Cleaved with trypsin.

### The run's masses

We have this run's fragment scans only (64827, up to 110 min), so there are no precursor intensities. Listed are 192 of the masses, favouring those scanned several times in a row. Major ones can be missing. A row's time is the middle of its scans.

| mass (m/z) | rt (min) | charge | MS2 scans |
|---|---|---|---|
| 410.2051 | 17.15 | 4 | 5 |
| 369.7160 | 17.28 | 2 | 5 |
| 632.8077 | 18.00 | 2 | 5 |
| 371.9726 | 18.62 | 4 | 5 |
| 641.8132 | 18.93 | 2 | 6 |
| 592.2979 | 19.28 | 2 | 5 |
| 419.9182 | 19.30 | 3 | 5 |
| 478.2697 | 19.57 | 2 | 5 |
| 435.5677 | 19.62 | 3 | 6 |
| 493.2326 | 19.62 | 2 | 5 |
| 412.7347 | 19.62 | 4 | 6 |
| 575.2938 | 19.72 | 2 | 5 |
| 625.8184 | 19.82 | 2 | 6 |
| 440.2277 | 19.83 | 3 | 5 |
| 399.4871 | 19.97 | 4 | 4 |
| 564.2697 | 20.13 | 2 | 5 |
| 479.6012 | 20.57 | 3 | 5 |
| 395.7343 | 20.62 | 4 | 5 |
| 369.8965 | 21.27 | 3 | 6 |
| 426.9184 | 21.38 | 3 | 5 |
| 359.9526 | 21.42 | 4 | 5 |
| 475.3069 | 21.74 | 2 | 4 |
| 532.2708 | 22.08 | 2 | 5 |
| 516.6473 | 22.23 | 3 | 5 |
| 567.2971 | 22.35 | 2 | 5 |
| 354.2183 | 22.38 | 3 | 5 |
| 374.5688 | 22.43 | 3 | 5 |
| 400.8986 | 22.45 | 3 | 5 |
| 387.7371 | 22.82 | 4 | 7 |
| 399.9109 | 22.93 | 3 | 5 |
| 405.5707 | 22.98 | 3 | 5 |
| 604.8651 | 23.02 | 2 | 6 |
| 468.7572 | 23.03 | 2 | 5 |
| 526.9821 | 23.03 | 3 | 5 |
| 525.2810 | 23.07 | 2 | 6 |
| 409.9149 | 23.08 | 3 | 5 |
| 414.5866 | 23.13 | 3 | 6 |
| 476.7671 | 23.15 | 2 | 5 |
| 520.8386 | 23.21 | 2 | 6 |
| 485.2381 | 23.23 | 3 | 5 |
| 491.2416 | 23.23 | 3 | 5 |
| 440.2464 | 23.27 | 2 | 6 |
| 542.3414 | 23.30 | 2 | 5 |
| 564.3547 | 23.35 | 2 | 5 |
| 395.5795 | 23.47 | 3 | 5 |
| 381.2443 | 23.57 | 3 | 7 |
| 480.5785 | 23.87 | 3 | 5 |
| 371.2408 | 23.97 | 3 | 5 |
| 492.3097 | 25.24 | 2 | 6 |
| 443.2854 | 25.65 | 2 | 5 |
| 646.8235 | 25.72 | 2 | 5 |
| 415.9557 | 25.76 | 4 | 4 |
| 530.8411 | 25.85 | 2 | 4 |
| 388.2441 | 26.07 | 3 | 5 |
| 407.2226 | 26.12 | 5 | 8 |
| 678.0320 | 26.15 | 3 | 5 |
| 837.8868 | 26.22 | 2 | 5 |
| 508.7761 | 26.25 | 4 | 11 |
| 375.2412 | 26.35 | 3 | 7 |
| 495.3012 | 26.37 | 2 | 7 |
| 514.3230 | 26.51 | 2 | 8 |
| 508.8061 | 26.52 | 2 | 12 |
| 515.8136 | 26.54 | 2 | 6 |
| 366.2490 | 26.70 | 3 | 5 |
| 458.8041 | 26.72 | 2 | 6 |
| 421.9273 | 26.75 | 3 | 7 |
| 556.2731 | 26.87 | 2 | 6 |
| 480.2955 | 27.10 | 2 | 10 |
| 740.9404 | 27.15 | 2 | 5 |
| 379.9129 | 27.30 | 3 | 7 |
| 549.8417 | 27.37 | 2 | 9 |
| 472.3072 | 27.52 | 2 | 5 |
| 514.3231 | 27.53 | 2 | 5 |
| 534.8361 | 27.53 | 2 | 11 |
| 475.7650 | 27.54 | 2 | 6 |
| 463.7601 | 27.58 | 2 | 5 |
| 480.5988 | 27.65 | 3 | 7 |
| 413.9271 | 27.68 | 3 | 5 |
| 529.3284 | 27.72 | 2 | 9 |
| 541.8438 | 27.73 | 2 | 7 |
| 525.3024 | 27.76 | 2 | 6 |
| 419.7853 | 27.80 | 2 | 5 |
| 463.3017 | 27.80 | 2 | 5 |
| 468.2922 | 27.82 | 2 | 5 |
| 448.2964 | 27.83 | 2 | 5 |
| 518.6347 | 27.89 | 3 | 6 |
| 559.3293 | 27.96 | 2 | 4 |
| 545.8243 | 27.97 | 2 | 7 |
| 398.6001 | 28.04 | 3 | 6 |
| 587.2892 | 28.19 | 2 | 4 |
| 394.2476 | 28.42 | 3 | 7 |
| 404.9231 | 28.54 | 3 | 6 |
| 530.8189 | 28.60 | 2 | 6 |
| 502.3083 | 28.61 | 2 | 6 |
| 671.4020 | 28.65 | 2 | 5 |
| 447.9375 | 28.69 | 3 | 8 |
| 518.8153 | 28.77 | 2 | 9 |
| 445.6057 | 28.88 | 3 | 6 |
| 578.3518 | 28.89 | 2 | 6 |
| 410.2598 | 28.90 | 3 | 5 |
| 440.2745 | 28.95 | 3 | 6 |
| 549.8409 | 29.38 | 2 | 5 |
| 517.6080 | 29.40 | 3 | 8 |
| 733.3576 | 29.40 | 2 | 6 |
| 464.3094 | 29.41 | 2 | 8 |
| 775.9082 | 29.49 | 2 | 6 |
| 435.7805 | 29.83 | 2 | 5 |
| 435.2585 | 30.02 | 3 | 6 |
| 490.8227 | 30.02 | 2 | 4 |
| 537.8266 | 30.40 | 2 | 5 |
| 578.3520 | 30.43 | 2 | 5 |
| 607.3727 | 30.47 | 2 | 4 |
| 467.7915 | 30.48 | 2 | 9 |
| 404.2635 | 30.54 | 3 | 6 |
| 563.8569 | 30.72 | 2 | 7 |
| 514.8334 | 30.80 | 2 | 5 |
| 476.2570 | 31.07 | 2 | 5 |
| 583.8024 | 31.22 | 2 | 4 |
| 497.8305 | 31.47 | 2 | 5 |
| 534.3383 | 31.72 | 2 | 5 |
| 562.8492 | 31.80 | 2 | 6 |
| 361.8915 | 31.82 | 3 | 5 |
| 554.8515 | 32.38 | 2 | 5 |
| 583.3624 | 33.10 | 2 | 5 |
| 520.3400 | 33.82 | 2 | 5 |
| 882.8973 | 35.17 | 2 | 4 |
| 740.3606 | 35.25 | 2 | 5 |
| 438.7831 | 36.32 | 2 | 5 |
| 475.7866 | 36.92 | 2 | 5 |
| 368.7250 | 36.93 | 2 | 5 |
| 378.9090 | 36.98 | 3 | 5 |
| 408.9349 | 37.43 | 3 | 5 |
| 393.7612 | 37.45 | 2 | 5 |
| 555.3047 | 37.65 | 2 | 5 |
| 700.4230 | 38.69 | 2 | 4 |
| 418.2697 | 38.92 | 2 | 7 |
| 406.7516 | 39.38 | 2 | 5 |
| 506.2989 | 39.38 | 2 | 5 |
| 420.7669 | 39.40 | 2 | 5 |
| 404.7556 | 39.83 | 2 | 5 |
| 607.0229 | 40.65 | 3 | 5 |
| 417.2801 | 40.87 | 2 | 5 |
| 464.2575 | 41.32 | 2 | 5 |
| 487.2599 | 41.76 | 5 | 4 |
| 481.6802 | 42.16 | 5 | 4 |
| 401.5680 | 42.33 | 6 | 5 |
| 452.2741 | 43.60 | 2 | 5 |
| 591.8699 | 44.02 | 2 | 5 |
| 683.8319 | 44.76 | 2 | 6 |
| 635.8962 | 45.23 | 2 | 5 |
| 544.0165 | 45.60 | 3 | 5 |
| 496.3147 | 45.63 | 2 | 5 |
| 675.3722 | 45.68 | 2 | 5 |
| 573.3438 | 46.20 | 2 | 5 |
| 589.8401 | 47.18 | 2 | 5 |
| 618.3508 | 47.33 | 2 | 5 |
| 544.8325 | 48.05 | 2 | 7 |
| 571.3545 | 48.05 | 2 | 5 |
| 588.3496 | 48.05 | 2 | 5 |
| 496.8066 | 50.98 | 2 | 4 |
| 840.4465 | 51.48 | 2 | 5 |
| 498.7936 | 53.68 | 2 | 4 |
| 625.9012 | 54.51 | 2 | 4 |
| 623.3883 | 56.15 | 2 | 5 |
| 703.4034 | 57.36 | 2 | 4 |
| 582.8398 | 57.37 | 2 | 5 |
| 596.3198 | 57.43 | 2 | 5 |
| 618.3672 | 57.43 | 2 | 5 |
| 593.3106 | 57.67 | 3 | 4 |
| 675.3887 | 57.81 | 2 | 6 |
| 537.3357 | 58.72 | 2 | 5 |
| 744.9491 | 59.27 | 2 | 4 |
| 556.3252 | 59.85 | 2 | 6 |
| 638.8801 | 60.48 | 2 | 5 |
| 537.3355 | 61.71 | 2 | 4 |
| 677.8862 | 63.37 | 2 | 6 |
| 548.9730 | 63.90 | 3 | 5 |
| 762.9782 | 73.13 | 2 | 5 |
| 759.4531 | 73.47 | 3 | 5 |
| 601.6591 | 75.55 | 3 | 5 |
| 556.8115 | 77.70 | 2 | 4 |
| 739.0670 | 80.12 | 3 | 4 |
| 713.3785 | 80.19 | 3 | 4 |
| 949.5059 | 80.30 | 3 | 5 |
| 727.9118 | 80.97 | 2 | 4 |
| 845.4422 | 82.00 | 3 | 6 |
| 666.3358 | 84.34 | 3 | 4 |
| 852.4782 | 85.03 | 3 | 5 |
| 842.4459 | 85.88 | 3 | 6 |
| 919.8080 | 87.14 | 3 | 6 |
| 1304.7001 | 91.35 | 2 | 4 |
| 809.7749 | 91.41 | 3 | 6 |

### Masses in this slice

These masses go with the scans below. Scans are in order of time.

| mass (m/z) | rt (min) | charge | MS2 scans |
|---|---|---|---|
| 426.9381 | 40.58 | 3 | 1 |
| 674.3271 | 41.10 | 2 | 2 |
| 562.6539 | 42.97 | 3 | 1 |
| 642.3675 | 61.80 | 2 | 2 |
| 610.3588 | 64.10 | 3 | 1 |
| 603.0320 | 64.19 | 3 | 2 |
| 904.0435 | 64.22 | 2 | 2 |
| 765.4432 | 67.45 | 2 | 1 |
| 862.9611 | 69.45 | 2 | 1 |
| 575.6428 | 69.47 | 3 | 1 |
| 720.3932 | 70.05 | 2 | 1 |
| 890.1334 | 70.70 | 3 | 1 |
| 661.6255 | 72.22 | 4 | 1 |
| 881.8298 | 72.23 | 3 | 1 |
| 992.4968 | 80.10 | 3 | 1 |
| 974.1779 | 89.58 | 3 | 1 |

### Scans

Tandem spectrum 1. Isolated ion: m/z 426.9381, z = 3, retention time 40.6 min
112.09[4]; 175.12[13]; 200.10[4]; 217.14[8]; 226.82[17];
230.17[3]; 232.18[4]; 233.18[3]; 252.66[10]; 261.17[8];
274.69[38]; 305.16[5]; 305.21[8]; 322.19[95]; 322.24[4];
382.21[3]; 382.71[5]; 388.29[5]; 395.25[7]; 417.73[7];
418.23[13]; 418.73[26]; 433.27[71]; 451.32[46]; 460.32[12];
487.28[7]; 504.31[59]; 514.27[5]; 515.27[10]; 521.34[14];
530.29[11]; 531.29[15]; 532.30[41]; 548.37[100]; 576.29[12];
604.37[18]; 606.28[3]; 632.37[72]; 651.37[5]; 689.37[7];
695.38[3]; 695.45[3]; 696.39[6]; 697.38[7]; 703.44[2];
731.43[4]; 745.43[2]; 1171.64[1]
Peaks accounted for:
451.32: y1 +K(tmtpro)
548.37: y2 +P
274.69: y2(2+)
504.31: b2 +(tmtpro)-AQ
632.37: b4 +GA
731.43: b5 +V
487.28: b2-17
604.37: a4
703.44: a5
305.21: whole tag
Matches:
1. (tmtpro)-AQGAVPK(tmtpro) (low, 45%)
2. (tmtpro)-QAGAVPK(tmtpro) (very low, 10%)
The peaks leave doubt about the order of one residue pair.

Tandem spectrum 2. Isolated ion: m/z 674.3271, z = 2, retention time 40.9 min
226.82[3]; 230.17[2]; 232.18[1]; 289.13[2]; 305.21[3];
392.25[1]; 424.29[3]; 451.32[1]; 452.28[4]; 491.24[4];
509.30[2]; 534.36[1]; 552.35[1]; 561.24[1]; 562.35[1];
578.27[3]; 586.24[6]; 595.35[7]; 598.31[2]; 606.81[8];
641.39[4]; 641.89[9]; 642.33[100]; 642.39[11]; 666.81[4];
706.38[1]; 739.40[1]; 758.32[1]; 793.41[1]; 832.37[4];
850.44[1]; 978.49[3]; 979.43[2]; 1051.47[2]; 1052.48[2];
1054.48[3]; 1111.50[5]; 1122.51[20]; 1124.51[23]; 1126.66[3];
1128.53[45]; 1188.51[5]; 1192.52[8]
Peaks accounted for:
491.24: y4
578.27: y5 +S
452.28: b1 +(tmtpro)-F
509.30: b2 +G
289.13: y2-17
561.24: y5-17
832.37: y8-64
706.38: b4-64
793.41: b5-64
850.44: b6-64
978.49: b7-64
424.29: a1
595.35: a3
642.33: prec-64(2+)
305.21: whole tag
Matches:
1. (tmtpro)-FGNM(ox)SGQMR (high, 90%)

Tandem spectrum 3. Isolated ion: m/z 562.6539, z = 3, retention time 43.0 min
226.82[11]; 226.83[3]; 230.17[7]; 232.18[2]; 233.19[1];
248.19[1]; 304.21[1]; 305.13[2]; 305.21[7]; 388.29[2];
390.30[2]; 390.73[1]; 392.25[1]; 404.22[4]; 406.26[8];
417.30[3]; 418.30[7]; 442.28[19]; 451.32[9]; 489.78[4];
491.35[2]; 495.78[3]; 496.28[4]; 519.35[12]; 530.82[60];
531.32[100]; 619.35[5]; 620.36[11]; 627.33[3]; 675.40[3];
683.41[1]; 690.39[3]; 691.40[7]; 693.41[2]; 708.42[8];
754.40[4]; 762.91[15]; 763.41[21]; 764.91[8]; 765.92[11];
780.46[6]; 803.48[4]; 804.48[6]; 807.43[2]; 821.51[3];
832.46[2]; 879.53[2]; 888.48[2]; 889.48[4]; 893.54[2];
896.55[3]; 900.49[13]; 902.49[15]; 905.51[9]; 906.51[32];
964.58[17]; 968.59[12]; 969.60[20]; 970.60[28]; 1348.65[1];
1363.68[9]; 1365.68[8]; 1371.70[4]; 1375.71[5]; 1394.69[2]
Peaks accounted for:
451.32: y1 +K(tmtpro)
683.41: y3 +TM
780.46: y4 +P
390.73: y4(2+)
879.53: y5 +V
619.35: y8(2+) +DSR
392.25: b1 +(tmtpro)-S
807.43: b5
404.22: b5(2+)
906.51: b6 +V
888.48: b6-18
889.48: b6-17
305.21: whole tag
Matches:
1. (tmtpro)-SGDSRVPTMK(tmtpro) (high, 90%)

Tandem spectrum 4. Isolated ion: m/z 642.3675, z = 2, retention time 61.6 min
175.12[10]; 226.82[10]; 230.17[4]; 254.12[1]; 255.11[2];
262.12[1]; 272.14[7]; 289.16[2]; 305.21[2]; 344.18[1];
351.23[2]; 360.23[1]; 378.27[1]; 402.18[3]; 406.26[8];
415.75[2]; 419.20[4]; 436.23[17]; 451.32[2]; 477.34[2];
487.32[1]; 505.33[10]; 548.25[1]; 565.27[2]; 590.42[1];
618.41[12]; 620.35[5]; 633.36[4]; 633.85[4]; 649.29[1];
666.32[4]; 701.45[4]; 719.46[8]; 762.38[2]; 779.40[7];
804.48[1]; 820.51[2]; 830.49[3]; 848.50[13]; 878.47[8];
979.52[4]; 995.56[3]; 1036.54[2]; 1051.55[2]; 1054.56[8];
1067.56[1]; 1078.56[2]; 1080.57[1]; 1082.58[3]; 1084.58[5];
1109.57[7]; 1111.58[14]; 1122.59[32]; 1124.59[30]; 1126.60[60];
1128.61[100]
Peaks accounted for:
175.12: y1 +R
289.16: y2 +N
436.23: y3 +F
565.27: y4 +E
666.32: y5 +T
779.40: y6 +L
878.47: y7 +V
406.26: b1 +(tmtpro)-T
505.33: b2 +V
618.41: b3 +L
719.46: b4 +T
848.50: b5 +E
995.56: b6 +F
272.14: y2-17
419.20: y3-17
548.25: y4-17
649.29: y5-17
762.38: y6-17
487.32: b2-18
701.45: b4-18
830.49: b5-18
378.27: a1
477.34: a2
590.42: a3
820.51: a5
633.36: prec-18(2+)
633.85: prec-17(2+)
344.18: int. LTE
305.21: whole tag
Matches:
1. (tmtpro)-TVLTEFNR (very high, 99%)

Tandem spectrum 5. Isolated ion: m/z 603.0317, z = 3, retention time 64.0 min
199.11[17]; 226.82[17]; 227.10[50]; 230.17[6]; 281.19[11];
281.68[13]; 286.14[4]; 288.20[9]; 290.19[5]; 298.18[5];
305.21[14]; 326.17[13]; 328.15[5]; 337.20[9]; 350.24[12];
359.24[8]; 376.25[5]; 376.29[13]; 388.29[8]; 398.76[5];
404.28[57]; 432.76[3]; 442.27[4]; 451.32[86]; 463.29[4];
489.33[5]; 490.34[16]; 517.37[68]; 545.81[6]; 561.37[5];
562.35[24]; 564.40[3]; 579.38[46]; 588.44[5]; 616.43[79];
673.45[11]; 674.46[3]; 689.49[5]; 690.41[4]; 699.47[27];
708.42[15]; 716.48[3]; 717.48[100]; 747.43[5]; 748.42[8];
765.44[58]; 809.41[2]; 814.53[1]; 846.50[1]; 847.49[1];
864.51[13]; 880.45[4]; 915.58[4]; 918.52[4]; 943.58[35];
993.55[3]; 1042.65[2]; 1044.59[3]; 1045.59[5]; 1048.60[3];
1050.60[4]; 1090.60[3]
Peaks accounted for:
451.32: y1 +K(tmtpro)
579.38: y2 +Q
290.19: y2(2+)
708.42: y3 +E
765.44: y4 +G
864.51: y5 +V
432.76: y5(2+)
993.55: y6 +E
1090.60: y7 +P
545.81: y7(2+)
404.28: b1 +(tmtpro)-V
517.37: b2 +I
616.43: b3 +V
717.48: b4 +T
814.53: b5 +P
943.58: b6 +E
1042.65: b7 +V
561.37: y2-18
562.35: y2-17
281.68: y2-17(2+)
690.41: y3-18
747.43: y4-18
748.42: y4-17
846.50: y5-18
847.49: y5-17
699.47: b4-18
376.29: a1
588.44: a3
689.49: a4
915.58: a6
199.11: int. TP
227.10: int. PE
286.14: int. EVG
298.18: int. VTP
326.17: int. PEV
328.15: int. TPE
305.21: whole tag
Matches:
1. (tmtpro)-VIVTPEVGEQK(tmtpro) (very high, 99%)

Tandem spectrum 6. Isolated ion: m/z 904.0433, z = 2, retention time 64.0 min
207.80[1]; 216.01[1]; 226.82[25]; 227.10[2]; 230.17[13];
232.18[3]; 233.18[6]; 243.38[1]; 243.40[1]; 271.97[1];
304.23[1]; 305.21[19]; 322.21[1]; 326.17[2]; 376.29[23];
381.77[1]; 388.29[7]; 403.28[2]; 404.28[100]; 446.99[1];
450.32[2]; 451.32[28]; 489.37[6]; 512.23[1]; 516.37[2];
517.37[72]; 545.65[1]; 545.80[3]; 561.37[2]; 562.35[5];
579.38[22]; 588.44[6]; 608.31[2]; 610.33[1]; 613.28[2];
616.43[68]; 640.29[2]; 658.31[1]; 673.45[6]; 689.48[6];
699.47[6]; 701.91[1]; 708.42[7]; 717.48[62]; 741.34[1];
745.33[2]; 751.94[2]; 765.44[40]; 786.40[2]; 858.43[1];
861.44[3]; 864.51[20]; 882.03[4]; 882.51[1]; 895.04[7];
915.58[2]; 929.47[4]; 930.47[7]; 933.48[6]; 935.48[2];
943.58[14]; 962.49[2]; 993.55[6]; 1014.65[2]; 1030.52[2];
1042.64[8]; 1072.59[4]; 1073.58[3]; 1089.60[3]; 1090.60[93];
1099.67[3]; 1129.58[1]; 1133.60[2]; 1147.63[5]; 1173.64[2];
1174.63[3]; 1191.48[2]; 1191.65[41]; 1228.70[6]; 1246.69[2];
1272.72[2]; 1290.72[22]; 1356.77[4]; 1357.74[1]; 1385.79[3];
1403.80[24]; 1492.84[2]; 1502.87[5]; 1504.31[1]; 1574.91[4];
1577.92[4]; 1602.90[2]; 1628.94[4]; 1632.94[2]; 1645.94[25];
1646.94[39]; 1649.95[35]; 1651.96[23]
The same neutral mass as scan 5, in a different charge state and at about the same time. Recurring here: that scan's y1, y2, y3, y4, y5, y6, y7 and y7(2+).
Peaks accounted for:
451.32: y1 +K(tmtpro)
579.38: y2 +Q
708.42: y3 +E
765.44: y4 +G
864.51: y5 +V
993.55: y6 +E
1090.60: y7 +P
545.80: y7(2+)
1191.65: y8 +T
1290.72: y9 +V
1403.80: y10 +I
404.28: b1 +(tmtpro)-V
517.37: b2 +I
616.43: b3 +V
717.48: b4 +T
943.58: b6 +PE
1042.64: b7 +V
1099.67: b8 +G
1228.70: b9 +E
1356.77: b10 +Q
561.37: y2-18
562.35: y2-17
1072.59: y7-18
1073.58: y7-17
1173.64: y8-18
1174.63: y8-17
1272.72: y9-18
1385.79: y10-18
699.47: b4-18
376.29: a1
489.37: a2
588.44: a3
689.48: a4
915.58: a6
1014.65: a7
895.04: prec-18(2+)
227.10: int. PE
326.17: int. PEV
512.23: int. PEVGE
640.29: int. PEVGEQ
305.21: whole tag
Matches:
1. (tmtpro)-VIVTPEVGEQK(tmtpro) (very high, 99%)

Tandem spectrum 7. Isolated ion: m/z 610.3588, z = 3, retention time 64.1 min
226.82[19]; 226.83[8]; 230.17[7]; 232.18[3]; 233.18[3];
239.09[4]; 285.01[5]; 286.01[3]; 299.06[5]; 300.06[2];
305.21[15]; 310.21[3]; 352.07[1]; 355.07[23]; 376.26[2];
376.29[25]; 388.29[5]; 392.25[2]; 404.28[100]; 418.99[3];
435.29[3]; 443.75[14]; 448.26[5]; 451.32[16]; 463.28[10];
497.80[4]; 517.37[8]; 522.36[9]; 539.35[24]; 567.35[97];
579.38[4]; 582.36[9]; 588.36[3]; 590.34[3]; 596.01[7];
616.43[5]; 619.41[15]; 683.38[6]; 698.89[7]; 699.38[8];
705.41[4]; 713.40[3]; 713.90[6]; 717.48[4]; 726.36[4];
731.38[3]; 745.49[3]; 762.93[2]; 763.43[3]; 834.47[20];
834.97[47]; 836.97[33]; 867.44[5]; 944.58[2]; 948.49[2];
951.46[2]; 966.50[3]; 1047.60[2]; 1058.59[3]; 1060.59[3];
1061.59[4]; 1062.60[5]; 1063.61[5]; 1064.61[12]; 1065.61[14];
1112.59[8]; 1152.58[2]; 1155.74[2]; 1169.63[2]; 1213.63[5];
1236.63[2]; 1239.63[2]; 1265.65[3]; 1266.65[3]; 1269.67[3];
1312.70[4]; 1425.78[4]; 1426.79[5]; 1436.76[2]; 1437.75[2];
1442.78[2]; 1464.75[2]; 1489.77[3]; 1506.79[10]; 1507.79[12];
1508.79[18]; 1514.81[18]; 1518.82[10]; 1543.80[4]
Relative to scan 5, this peptide measures about 21.98 Da heavier. Shared peaks include scan 5's b1, b2, b3, b4, y1 and y2. Shifted by that mass, divided by the ion's charge: scan 5's y5(2+) to 443.75, y7 to 1112.59.
Peaks accounted for:
451.32: y1 +K(tmtpro)
579.38: y2 +Q
443.75: y5(2+) +VGE(na)
1112.59: y7 +PE
1213.63: y8 +T
1312.70: y9 +V
1425.78: y10 +I
713.40: y10(2+)
404.28: b1 +(tmtpro)-V
517.37: b2 +I
616.43: b3 +V
717.48: b4 +T
376.29: a1
305.21: whole tag
1426.79: y10 iso1
Matches:
1. (tmtpro)-VIVTPEVGEQK(tmtpro) with a sodium ion in place of a proton (+21.982 Da); the site is not settled (high, 90%)

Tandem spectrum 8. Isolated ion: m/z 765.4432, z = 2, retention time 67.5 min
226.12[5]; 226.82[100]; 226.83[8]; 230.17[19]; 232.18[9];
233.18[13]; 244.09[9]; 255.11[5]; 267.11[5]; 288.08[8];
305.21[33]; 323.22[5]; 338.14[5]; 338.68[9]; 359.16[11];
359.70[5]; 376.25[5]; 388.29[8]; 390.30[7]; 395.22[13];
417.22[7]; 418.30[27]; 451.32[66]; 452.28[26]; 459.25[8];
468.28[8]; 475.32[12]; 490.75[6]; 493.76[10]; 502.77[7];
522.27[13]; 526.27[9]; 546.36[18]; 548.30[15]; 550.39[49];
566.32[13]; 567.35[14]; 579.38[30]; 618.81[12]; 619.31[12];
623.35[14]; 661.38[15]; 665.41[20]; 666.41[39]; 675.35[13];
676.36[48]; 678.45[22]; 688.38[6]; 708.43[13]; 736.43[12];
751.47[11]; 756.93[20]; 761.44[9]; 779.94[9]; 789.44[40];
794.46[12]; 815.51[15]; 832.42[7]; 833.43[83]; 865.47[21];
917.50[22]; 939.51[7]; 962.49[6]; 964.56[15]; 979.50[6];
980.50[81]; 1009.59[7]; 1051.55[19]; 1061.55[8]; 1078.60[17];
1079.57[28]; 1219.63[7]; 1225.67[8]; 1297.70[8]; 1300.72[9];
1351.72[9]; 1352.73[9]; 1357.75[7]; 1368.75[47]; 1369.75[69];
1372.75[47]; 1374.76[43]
Peaks accounted for:
451.32: y1 +K(tmtpro)
550.39: y2 +V
665.41: y3 +D
794.46: y4 +E
964.56: y6 +GL
1078.60: y7 +N
452.28: b1 +(tmtpro)-F
566.32: b2 +N
623.35: b3 +G
736.43: b4 +L
865.47: b5 +E
980.50: b6 +D
1079.57: b7 +V
962.49: b6-18
1061.55: b7-18
708.43: a4
756.93: prec-17(2+)
305.21: whole tag
Matches:
1. (tmtpro)-FNGLEDVK(tmtpro) (very high, 99%)
Probably co-isolated: (tmtpro)-LGADGDFAQGYVIAHEVGHHVQK(tmtpro), charge 4, m/z 764.91; its peaks: b2 475.32, b3 546.36, y2 579.38, b4 661.38, y3 678.45, y4 815.51, b6 833.43, y6 1009.59

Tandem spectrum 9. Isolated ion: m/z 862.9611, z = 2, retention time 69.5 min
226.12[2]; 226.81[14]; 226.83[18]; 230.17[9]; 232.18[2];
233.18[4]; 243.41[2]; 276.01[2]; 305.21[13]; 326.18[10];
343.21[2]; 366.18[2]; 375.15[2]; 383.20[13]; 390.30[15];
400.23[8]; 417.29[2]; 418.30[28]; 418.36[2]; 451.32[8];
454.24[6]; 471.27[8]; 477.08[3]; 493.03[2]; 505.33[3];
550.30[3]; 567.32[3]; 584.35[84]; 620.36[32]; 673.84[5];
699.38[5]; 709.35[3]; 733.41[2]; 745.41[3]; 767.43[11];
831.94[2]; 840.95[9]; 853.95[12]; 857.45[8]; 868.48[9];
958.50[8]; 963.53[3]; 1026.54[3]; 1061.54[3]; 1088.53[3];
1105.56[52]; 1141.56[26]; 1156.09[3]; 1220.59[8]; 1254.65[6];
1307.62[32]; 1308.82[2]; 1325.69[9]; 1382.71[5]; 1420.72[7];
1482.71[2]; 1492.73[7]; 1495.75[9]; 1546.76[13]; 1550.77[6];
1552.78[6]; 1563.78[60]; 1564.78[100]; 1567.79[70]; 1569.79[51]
Peaks accounted for:
343.21: y3 +PAR
400.23: y4 +G
471.27: y5 +A
584.35: y6 +L
699.38: y7 +D
857.45: y9 +GT
958.50: y10 +T
1105.56: y11 +F
1220.59: y12 +D
1307.62: y13 +S
418.30: b1 +(tmtpro)-L
505.33: b2 +S
620.36: b3 +D
767.43: b4 +F
868.48: b5 +T
1026.54: b7 +GT
1141.56: b8 +D
1254.65: b9 +L
1325.69: b10 +A
1382.71: b11 +G
326.18: y3-17
383.20: y4-17
454.24: y5-17
567.32: y6-17
1088.53: y11-17
390.30: a1
853.95: prec-18(2+)
226.12: int. AGP
375.15: int. TGTD
305.21: whole tag
Matches:
1. (tmtpro)-LSDFTGTDLAGPAR (very high, 99%)

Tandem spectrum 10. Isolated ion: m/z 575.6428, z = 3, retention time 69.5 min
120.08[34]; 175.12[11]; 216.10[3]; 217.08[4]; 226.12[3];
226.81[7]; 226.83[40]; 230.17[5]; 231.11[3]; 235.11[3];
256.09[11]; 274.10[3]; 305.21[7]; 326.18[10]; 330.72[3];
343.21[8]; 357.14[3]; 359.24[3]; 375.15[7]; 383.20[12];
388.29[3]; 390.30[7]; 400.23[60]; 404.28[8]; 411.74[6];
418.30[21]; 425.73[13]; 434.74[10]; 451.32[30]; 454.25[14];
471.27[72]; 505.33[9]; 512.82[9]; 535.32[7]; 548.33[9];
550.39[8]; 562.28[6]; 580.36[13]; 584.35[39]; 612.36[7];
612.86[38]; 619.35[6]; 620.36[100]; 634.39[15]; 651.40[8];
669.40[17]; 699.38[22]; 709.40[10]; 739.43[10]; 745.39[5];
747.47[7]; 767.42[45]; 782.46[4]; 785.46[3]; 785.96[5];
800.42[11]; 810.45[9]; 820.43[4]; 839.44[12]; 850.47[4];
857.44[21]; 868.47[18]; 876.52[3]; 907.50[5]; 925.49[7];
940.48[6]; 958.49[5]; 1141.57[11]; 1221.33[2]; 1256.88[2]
Same neutral mass as scan 9, at another charge and at about the same time. Shared peaks include scan 9's b8, y3, y4, y5, y6, y7, y9 and y10.
Peaks accounted for:
175.12: y1 +R
343.21: y3 +PA
400.23: y4 +G
471.27: y5 +A
584.35: y6 +L
699.38: y7 +D
800.42: y8 +T
857.44: y9 +G
958.49: y10 +T
418.30: b1 +(tmtpro)-L
505.33: b2 +S
620.36: b3 +D
767.42: b4 +F
868.47: b5 +T
925.49: b6 +G
1141.57: b8 +TD
326.18: y3-17
383.20: y4-17
839.44: y9-18
940.48: y10-18
390.30: a1
739.43: a4
217.08: int. TD
226.12: int. AGP
256.09: int. GTD-18
274.10: int. GTD
375.15: int. TGTD
120.08: imm F
305.21: whole tag
Matches:
1. (tmtpro)-LSDFTGTDLAGPAR (very high, 99%)

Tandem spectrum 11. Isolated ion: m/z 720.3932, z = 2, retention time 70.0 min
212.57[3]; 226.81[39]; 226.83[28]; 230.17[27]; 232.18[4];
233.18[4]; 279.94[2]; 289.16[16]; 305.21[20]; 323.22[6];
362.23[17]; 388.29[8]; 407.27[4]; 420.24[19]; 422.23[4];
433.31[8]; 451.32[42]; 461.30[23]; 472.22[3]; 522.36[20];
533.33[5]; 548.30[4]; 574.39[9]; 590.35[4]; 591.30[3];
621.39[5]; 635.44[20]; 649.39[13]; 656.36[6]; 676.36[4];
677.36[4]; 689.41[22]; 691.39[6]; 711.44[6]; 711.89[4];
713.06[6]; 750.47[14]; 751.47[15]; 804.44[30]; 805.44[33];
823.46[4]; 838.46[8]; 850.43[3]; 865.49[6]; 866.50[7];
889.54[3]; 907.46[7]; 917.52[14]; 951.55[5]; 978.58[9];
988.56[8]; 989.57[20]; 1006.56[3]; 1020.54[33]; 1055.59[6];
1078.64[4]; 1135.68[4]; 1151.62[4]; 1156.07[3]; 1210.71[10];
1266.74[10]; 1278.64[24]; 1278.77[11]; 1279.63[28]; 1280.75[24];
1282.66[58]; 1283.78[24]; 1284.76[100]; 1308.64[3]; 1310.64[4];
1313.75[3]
Peaks accounted for:
289.16: y2 +NR
850.43: y7
907.46: y8 +G
1020.54: y9 +I
420.24: b1 +(tmtpro)-D
533.33: b2 +I
590.35: b3 +G
691.39: b4 +T
838.46: b5 +F
951.55: b6 +L
1151.62: b8 +AE
472.22: y4-17
711.89: prec-17(2+)
305.21: whole tag
Matches:
1. (tmtpro)-DIGTFLAENR (high, 90%)

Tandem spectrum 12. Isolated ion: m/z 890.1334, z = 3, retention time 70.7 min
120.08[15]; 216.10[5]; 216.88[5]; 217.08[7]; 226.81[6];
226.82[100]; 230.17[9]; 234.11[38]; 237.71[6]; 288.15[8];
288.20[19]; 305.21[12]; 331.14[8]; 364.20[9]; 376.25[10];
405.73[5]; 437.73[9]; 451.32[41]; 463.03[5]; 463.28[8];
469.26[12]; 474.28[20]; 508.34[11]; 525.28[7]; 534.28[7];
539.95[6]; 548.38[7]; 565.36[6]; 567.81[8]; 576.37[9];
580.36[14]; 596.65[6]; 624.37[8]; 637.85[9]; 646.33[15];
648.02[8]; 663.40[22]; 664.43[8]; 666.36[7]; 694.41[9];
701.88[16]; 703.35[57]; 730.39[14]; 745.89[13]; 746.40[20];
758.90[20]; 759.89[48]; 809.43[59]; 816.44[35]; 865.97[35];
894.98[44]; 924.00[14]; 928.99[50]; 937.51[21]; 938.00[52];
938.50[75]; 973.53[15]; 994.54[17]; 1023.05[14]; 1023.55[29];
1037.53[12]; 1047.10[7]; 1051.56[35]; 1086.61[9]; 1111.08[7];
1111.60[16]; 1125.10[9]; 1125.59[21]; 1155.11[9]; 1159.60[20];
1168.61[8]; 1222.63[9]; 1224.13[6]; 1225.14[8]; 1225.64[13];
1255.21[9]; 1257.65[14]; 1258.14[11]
Peaks accounted for:
451.32: y1 +K(tmtpro)
580.36: y2 +E
364.20: y3(2+) +M(ox)
437.73: y4(2+) +F
1037.53: y5 +Y
624.37: b2 +(tmtpro)-RY
937.51: b5 +PSE
469.26: b5(2+)
646.33: b8(2+) +PQE
703.35: b9(2+) +N
759.89: b10(2+) +L
816.44: b11(2+) +L
663.40: y3-64
405.73: y4-64(2+)
973.53: y5-64
1086.61: y6-64
120.08: imm F
305.21: whole tag
Matches:
1. (tmtpro)-RYPSEPQENLLYFM(ox)EK(tmtpro) (very high, 99%)

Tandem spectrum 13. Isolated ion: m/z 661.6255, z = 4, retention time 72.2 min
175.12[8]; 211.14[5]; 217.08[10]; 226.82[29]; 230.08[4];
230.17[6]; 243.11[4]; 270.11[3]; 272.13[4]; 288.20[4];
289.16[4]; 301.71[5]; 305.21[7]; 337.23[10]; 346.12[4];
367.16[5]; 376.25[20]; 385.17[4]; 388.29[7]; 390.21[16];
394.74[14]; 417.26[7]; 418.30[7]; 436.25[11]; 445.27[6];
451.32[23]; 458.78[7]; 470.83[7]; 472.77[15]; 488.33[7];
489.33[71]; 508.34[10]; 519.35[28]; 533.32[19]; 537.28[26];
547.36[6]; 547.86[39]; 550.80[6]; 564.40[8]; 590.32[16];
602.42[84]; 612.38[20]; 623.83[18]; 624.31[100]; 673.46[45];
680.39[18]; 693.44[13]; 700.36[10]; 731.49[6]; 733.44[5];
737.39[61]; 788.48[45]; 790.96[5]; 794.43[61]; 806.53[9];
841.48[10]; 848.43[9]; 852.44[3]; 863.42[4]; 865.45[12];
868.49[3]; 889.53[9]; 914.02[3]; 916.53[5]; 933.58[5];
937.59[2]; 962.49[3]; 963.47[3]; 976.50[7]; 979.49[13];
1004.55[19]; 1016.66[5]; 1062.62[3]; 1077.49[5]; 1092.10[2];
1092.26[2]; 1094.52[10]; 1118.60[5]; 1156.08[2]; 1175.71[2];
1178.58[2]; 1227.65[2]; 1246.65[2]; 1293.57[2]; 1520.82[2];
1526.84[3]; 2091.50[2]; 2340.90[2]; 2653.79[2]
Peaks accounted for:
451.32: y1 +K(tmtpro)
508.34: y2 +G
470.83: y3(2+) +K(tmtpro)
519.35: y4(2+) +P
547.86: y5(2+) +G
612.38: y6(2+) +E
733.44: y8(2+) +EL
790.96: y9(2+) +D
841.48: y10(2+) +T
418.30: b1 +(tmtpro)-L
533.32: b2 +D
680.39: b3 +F
794.43: b4 +N
868.49: y11-17(2+)
916.53: y12-18(2+)
346.12: int. TDE
385.17: int. PATD
305.21: whole tag
Matches:
1. (tmtpro)-LDFNPATDELEGPK(tmtpro)GK(tmtpro) (very high, 99%)
Probably co-isolated: (tmtpro)-ALLADTDNQLSFTNR, charge 3, m/z 661.69; its peaks: y1 175.12, y2 289.16, y3 390.21, b2 489.33, y4 537.28, b3 602.42, y5 624.31, b4 673.46, y6 737.39, b5 788.48, y7 865.45, b6 889.53, y8 979.49, b7 1004.55, y9 1094.52, b8 1118.60, b9 1246.65

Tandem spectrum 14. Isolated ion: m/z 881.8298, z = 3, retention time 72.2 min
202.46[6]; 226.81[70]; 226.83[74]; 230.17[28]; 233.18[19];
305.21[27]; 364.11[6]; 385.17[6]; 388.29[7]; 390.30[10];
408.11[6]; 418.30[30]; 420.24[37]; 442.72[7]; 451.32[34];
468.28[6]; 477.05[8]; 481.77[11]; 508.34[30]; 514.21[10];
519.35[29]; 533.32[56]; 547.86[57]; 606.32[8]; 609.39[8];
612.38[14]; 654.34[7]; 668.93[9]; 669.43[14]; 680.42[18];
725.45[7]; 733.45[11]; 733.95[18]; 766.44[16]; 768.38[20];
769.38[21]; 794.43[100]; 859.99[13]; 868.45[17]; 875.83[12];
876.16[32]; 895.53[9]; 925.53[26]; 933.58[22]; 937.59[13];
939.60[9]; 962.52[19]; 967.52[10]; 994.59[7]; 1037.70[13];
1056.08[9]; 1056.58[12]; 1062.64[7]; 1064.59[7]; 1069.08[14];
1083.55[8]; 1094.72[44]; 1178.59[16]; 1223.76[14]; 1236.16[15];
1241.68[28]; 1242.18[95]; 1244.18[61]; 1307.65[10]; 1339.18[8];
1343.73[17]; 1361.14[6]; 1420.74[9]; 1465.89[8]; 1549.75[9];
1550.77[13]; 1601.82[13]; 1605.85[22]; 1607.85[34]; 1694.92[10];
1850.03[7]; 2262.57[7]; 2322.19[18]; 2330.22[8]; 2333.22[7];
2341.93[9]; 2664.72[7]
Same neutral mass as scan 13, at another charge and at about the same time. Shared peaks include scan 13's b2, b4, y1, y2, y4(2+), y5(2+), y6(2+) and y8(2+).
Peaks accounted for:
451.32: y1 +K(tmtpro)
508.34: y2 +G
1037.70: y4 +PK(tmtpro)
519.35: y4(2+)
1094.72: y5 +G
547.86: y5(2+)
1223.76: y6 +E
612.38: y6(2+)
668.93: y7(2+) +L
1465.89: y8 +E
733.45: y8(2+)
1850.03: y12
925.53: y12(2+)
1056.08: y14(2+) +FN
418.30: b1 +(tmtpro)-L
533.32: b2 +D
794.43: b4 +FN
962.52: b6 +PA
1178.59: b8 +TD
1307.65: b9 +E
1420.74: b10 +L
1549.75: b11 +E
390.30: a1
766.44: a4
875.83: prec-18(3+)
876.16: prec-17(3+)
385.17: int. PATD
514.21: int. PATDE
305.21: whole tag
669.43: y7(2+) iso1
733.95: y8(2+) iso1
1056.58: y14(2+) iso1
1550.77: b11 iso1
Matches:
1. (tmtpro)-LDFNPATDELEGPK(tmtpro)GK(tmtpro) (very high, 99%)
Probably co-isolated: (tmtpro)-DWYVVDATGK(tmtpro), charge 2, m/z 881.49; its peaks: b2 606.32, y3 609.39, b3 769.38, b4 868.45, b5 967.52

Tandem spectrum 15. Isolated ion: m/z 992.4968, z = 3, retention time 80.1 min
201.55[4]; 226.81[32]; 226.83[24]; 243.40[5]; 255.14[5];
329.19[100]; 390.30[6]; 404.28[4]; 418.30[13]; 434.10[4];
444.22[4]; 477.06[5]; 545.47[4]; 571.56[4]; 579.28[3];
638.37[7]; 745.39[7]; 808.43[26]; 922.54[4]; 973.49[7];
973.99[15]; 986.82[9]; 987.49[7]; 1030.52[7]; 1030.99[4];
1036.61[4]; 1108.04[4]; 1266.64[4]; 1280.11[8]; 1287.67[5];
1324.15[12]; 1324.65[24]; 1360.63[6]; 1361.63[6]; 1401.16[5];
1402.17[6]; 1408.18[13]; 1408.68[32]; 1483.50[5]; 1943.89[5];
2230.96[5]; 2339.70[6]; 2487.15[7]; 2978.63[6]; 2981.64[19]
Peaks accounted for:
329.19: y3 +GPR
444.22: y4 +N(deam)
808.43: y15(2+)
973.49: y18(2+) +TND
1030.99: y19(2+) +D
418.30: b1 +(tmtpro)-L
638.37: b3 +GY
1030.52: b6 +YND
1360.63: b9 +TND
1108.04: b17(2+)
1266.64: b20(2+) +LGF
1324.15: b21(2+) +N(deam)
255.14: y2-17
390.30: a1
986.82: prec-17(3+)
973.99: y18(2+) iso1
1324.65: b21(2+) iso1
1361.63: b9 iso1
Matches:
1. (tmtpro)-LGYYNDTNDNRELLTAGLGFN(deam)GPR (high, 90%)

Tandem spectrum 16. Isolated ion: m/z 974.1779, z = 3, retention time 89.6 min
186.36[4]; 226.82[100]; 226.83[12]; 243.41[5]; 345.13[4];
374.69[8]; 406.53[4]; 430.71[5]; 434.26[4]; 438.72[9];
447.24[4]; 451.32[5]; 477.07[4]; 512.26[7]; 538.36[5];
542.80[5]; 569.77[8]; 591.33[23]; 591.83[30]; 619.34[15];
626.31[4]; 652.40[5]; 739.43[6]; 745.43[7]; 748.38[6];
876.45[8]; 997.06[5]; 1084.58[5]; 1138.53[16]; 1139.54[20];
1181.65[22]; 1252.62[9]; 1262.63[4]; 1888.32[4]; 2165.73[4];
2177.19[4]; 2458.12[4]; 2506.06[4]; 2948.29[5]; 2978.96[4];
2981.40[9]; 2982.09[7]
Peaks accounted for:
451.32: y1 +K(tmtpro)
538.36: y2 +S
652.40: y3 +N
739.43: y4 +S
1084.58: y7 +PTF
542.80: y7(2+)
1181.65: y8 +P
591.33: y8(2+)
434.26: b1 +(tmtpro)-E
619.34: b3 +AN
748.38: b4 +E
876.45: b5 +Q
1138.53: b7 +FD
591.83: y8(2+) iso1
1139.54: b7 iso1
Matches:
1. (tmtpro)-EANEQFDLIFIDPPTFSNSK(tmtpro) (very high, 99%)

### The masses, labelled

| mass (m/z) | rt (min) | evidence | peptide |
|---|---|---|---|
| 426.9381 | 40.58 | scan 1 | (tmtpro)-AQGAVPK(tmtpro) (only a guess) |
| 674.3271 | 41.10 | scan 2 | (tmtpro)-FGNM(ox)SGQMR |
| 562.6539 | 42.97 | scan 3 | (tmtpro)-SGDSRVPTMK(tmtpro) |
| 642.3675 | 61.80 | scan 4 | (tmtpro)-TVLTEFNR |
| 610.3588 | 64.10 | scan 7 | (tmtpro)-VIVTPEVGEQK(tmtpro), carrying a sodium ion in place of a proton (+21.982 Da) at an undetermined site |
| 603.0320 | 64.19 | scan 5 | (tmtpro)-VIVTPEVGEQK(tmtpro) |
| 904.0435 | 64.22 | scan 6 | (tmtpro)-VIVTPEVGEQK(tmtpro) |
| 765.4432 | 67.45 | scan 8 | (tmtpro)-FNGLEDVK(tmtpro) |
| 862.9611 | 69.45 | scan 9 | (tmtpro)-LSDFTGTDLAGPAR |
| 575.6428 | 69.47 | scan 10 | (tmtpro)-LSDFTGTDLAGPAR |
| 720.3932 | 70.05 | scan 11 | (tmtpro)-DIGTFLAENR |
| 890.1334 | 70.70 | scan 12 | (tmtpro)-RYPSEPQENLLYFM(ox)EK(tmtpro) |
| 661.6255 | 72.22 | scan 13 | (tmtpro)-LDFNPATDELEGPK(tmtpro)GK(tmtpro) |
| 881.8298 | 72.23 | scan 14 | (tmtpro)-LDFNPATDELEGPK(tmtpro)GK(tmtpro) |
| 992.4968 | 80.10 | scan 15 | (tmtpro)-LGYYNDTNDNRELLTAGLGFN(deam)GPR |
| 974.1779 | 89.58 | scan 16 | (tmtpro)-EANEQFDLIFIDPPTFSNSK(tmtpro) |